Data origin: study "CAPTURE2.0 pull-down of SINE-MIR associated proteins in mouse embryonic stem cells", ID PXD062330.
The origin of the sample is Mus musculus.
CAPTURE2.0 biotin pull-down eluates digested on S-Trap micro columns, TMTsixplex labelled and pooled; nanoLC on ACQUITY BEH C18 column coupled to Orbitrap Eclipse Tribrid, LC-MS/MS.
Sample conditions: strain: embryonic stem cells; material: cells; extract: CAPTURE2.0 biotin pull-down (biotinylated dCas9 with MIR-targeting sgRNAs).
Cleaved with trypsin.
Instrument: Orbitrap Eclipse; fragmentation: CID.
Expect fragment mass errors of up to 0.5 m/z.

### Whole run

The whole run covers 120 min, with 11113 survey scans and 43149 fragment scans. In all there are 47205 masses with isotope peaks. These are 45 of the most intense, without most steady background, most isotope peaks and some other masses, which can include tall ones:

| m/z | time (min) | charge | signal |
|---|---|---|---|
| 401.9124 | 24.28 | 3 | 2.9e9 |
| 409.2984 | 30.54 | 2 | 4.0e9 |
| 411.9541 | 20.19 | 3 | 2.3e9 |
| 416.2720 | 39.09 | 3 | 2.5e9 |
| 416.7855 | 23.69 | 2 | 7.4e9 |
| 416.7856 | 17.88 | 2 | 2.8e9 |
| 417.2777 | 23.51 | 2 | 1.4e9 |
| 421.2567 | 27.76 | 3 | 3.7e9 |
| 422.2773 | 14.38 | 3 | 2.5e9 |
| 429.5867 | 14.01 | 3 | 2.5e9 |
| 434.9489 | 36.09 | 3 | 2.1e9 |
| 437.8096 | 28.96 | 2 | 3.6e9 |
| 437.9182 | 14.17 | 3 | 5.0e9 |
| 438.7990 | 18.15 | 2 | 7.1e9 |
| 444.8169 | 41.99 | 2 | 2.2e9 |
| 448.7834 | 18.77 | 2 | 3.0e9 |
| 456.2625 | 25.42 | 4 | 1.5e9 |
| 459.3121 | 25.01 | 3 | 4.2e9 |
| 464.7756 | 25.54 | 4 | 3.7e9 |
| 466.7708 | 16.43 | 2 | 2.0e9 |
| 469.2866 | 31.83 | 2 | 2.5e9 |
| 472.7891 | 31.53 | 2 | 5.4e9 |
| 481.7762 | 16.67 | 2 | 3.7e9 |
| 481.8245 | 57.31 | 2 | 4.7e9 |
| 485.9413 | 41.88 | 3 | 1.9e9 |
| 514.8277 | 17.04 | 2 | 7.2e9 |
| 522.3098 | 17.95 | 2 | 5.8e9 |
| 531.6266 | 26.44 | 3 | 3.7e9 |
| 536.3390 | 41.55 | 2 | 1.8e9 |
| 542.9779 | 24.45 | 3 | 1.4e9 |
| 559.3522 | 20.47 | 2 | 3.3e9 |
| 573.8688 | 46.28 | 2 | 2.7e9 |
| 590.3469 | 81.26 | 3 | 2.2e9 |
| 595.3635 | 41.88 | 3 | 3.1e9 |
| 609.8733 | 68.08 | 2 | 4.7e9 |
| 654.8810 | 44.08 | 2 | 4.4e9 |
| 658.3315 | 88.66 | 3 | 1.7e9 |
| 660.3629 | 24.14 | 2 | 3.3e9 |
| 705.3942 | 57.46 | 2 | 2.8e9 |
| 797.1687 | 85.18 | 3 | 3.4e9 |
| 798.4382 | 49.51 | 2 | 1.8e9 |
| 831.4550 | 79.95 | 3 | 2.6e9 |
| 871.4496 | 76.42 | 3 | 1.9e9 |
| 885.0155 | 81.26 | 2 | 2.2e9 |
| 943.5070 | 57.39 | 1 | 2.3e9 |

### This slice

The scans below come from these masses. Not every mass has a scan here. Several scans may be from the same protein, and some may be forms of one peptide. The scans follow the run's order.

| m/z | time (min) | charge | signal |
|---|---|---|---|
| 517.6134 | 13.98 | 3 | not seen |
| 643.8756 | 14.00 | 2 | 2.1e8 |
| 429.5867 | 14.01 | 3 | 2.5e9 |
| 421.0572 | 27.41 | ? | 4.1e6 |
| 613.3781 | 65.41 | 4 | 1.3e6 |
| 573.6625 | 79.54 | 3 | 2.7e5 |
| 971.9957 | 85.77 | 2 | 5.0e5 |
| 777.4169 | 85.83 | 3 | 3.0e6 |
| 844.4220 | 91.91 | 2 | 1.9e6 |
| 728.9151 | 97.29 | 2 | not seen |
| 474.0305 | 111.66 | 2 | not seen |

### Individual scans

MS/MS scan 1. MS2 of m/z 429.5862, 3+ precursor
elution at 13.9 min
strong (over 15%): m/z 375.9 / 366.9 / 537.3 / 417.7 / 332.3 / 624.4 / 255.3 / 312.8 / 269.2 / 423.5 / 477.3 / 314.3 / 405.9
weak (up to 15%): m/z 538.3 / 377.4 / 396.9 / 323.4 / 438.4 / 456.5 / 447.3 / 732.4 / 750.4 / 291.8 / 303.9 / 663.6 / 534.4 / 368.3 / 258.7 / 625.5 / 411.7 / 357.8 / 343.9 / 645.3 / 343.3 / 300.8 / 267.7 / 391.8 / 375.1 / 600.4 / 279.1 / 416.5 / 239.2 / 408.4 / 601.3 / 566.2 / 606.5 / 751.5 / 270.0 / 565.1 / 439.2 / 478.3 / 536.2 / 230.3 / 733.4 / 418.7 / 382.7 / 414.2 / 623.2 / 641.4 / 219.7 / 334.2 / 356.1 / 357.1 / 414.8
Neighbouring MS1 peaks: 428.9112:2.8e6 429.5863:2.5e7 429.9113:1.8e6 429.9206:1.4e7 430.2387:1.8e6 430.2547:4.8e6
Matches:
* (+229.16)-HAVSEGTK(+229.16), probability 0.99
From: Histone H2B type 1-H (H2bc9, Q64478) (or a close relative)
Marked peaks: 477.3: y2, 534.4: y3, 332.3: y4++, 750.4: y5, 375.9: y5++, 438.4: b2, 537.3: b3, 269.2: b3++, 624.4: b4, 312.8: b4++, 377.4: b5++, 405.9: b6++, 456.5: b7++, 323.4: y4-H2O++, 732.4: y5-H2O, 396.9: b6-H2O++, 447.3: b7-H2O++, 423.5: parent-H2O+++, 439.2: b2 isotope, 478.3: y2 isotope, 538.3: b3 isotope, 625.5: b4 isotope, 733.4: y5-H2O isotope, 751.5: y5 isotope

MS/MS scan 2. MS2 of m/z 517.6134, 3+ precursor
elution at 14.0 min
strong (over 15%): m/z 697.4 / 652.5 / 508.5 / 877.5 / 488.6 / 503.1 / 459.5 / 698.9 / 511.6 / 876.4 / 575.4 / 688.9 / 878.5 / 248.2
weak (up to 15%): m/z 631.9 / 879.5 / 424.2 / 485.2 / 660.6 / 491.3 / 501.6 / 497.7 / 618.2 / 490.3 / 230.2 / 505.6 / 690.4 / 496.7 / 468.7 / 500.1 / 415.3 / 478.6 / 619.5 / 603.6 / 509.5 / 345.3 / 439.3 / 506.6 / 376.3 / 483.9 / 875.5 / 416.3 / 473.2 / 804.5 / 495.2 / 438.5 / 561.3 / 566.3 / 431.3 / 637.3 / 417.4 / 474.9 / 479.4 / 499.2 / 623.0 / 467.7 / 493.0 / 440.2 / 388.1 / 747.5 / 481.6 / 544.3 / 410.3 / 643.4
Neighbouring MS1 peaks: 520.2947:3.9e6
Matches:
* (+42.01)-MDSSAVITQISK(+229.16), probability 0.55
* (+229.16)-STEEQEIEK(+229.16), probability 0.05
The fragments do not clearly separate these candidates.
From: Carboxy-terminal domain RNA polymerase II polypeptide A small phosphatase 1 (Ctdsp1, P58466), if the peptide is right
Marked peaks, taking the likeliest candidate: 376.3: y1, 631.9: y10++, 424.2: b8++, 488.6: b9++, 415.3: b8-H2O++, 511.6: parent-H2O+++

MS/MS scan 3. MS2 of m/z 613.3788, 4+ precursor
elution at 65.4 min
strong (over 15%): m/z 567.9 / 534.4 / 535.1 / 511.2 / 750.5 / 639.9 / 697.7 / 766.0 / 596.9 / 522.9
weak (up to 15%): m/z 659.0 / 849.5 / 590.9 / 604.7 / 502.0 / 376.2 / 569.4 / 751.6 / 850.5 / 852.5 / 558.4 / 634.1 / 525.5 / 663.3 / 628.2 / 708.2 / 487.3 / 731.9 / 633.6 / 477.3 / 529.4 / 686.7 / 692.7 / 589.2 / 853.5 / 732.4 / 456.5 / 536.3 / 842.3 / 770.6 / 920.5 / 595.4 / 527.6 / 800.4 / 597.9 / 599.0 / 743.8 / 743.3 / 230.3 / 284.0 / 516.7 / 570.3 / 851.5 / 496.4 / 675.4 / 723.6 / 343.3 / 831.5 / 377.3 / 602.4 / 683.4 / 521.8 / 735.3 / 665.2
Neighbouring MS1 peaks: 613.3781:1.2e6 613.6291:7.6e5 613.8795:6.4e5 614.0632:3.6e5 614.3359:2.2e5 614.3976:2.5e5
Compared with scan 1, this peptide measures about 1163.75 Da heavier. Recurring here: scan 1's y2, y3 and y5.
Matches:
* (+229.16)-LLLPGELAK(+229.16)HAVSEGTK(+229.16), probability 0.99
From: Histone H2B type 1-H (H2bc9, Q64478) (or a close relative)
Marked peaks: 376.2: y1, 477.3: y2, 534.4: y3, 663.3: y4, 750.5: y5, 849.5: y6, 920.5: y7, 529.4: y8++, 343.3: b1, 569.4: b3, 723.6: b5, 852.5: b6, 766.0: b10++, 511.2: b10+++, 535.1: b11+++, 567.9: b12+++, 596.9: b13+++, 639.9: b14+++, 659.0: b15+++, 732.4: y5-H2O, 697.7: b9++ or y16-H2O+++, 377.3: y1 isotope, 570.3: b3 isotope, 751.6: y5 isotope, 850.5: y6 isotope, 853.5: b6 isotope

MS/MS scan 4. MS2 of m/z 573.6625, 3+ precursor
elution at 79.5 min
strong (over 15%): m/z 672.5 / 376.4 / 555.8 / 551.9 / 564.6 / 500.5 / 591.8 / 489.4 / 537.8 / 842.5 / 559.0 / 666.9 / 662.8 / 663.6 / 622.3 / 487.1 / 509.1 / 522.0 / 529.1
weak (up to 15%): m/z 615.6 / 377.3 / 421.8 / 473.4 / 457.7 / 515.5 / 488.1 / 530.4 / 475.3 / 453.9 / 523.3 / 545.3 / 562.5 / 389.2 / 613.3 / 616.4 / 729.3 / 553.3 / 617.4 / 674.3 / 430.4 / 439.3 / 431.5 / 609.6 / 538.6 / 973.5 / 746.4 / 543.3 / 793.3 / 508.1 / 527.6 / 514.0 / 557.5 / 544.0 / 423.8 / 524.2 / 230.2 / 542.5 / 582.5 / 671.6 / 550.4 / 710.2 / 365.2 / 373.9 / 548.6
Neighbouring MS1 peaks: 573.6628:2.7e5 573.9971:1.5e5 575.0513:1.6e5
Matches:
* (+229.16)-AEVEAIMEQLK(+229.16), probability 0.99
From: Outer dense fiber protein 2 (Odf2, A3KGV1)
Marked peaks: 376.4: y1, 489.4: y2, 746.4: y4, 373.9: y4++, 439.3: y5++, 710.2: y10++, 729.3: b5, 365.2: b5++, 842.5: b6, 421.8: b6++, 973.5: b7, 551.9: b8++, 672.5: b10++, 377.3: y1 isotope

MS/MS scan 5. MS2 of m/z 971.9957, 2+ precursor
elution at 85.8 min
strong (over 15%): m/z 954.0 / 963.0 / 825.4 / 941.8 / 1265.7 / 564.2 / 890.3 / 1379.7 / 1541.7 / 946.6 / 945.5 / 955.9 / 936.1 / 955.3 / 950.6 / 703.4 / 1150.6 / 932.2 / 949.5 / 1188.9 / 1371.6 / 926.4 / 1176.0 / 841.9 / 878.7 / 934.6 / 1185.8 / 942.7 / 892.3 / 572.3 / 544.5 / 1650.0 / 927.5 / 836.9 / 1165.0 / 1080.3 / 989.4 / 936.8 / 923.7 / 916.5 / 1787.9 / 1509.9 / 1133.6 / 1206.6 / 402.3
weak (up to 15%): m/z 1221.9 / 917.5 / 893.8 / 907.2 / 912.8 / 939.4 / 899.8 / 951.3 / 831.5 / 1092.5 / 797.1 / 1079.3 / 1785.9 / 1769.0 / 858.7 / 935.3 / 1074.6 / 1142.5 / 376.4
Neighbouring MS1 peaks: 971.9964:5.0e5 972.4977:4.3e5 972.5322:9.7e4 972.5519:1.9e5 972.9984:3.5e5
Matches:
* (+229.16)-ATGIMNSFVNDIFER, probability 0.99
From: a variant or close relative of Histone H2B type 1-H (H2bc9, Q64478)
Marked peaks: 564.2: y4, 1371.6: y11, 1541.7: y13, 402.3: b2, 572.3: b4, 703.4: b5, 1150.6: b9, 1379.7: b11, 1769.0: b14, 1133.6: b9-NH3, 544.5: a4, 963.0: parent-H2O++

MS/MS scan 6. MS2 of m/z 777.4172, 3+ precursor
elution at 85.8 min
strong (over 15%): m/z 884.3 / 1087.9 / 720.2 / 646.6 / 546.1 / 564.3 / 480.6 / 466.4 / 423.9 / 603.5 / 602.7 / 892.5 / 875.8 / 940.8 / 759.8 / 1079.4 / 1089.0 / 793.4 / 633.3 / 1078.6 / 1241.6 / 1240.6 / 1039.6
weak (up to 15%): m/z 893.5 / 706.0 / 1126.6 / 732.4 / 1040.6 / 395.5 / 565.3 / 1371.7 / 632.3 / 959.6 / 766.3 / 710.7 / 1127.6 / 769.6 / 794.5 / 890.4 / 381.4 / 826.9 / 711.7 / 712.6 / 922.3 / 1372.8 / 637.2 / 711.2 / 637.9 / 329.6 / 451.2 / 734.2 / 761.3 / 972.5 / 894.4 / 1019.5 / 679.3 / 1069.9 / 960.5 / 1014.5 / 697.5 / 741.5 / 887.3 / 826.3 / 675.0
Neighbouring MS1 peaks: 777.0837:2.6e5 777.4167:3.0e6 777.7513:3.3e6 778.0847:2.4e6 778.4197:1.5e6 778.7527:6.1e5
Matches:
* (+229.16)-K(+229.16)AMGIMNSFVNDIFER, probability 0.99
From: Histone H2B type 1-H (H2bc9, Q64478) (or a close relative)
Marked peaks: 451.2: y3, 564.3: y4, 679.3: y5, 793.4: y6, 892.5: y7, 1039.6: y8, 1126.6: y9, 1240.6: y10, 1371.7: y11, 395.5: b3++, 423.9: b4++, 959.6: b5, 480.6: b5++, 546.1: b6++, 602.7: b7++, 646.6: b8++, 720.2: b9++, 769.6: b10++, 826.9: b11++, 884.3: b12++, 940.8: b13++, 1014.5: b14++, 1078.6: b15++, 565.3: y4 isotope, 794.5: y6 isotope, 893.5: y7 isotope, 960.5: b5 isotope, 1040.6: y8 isotope, 1127.6: y9 isotope, 1372.8: y11 isotope

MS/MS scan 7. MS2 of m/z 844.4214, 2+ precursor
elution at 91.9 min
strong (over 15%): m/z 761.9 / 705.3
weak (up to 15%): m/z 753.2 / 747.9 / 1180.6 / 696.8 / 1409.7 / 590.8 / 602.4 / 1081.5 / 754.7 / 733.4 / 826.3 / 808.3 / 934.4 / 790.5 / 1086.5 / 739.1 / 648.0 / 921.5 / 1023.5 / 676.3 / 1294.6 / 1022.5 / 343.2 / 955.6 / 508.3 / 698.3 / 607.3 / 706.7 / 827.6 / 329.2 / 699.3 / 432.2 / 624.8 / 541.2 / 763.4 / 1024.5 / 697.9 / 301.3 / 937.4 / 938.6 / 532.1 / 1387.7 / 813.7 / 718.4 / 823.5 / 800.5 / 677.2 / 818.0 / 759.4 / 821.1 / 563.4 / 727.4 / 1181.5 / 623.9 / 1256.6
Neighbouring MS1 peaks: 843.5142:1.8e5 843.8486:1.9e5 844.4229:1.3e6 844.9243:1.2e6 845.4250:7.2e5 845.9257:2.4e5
Matches:
* (+229.16)-AMGIMNSFVNDIF, probability 0.99
From: Histone H2B type 1-H (H2bc9, Q64478) (or a close relative)
Marked peaks: 508.3: y4, 607.3: y5, 955.6: y8, 1086.5: y9, 602.4: b4, 733.4: b5, 934.4: b7, 1081.5: b8, 1180.6: b9, 1294.6: b10, 1409.7: b11, 705.3: a5, 1181.5: b9 isotope

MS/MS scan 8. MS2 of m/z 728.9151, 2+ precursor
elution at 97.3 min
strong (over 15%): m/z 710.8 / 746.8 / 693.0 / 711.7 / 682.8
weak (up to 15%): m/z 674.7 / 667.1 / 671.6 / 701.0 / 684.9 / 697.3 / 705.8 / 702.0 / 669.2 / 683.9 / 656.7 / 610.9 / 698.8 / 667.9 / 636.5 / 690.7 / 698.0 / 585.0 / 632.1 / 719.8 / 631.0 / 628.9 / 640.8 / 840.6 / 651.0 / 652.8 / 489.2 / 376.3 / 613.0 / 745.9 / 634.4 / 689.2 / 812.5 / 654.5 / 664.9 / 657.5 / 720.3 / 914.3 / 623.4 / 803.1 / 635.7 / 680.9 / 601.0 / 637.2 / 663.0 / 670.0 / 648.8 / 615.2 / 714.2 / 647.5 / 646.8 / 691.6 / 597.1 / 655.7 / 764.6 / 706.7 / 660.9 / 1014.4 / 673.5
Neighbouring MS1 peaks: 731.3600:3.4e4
Matches: no reliable match

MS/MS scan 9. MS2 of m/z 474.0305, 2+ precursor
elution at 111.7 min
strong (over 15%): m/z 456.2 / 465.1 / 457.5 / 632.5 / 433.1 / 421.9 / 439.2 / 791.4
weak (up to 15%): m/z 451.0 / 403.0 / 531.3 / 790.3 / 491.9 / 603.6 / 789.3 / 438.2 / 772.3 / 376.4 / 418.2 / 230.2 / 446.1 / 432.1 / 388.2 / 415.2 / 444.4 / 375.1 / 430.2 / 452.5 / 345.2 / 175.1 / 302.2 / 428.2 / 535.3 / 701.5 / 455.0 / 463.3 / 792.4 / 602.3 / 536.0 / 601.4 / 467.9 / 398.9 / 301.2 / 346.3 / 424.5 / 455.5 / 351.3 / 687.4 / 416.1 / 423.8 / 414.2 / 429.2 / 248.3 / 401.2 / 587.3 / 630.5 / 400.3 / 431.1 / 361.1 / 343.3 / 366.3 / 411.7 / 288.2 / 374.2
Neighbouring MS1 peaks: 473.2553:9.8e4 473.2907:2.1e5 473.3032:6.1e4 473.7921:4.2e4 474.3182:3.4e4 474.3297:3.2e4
Matches: no confident match

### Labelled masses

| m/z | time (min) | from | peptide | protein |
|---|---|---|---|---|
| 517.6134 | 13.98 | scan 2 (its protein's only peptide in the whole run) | (+42.01)-MDSSAVITQISK(+229.16) (uncertain) | Ctdsp1, if the peptide is right (rests on one peptide) |
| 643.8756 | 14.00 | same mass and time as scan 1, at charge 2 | (+229.16)-HAVSEGTK(+229.16) | H2bc9 (or a close relative) |
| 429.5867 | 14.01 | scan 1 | (+229.16)-HAVSEGTK(+229.16) | H2bc9 (or a close relative) |
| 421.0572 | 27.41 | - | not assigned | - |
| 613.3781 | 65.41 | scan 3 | (+229.16)-LLLPGELAK(+229.16)HAVSEGTK(+229.16) | H2bc9 (or a close relative) |
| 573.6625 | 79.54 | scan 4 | (+229.16)-AEVEAIMEQLK(+229.16) | Odf2 |
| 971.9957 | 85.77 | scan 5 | (+229.16)-ATGIMNSFVNDIFER | a variant or close relative of H2bc9 |
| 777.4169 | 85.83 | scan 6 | (+229.16)-K(+229.16)AMGIMNSFVNDIFER | H2bc9 (or a close relative) |
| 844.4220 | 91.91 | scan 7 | (+229.16)-AMGIMNSFVNDIF | H2bc9 (or a close relative) |
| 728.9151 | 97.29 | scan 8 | not assigned | - |
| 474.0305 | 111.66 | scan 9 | not assigned | - |

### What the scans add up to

- Scans 1, 3, 5, 6 and 7: 5 peptides of Histone H2B type 1-H (H2bc9, Q64478) or of its close relatives.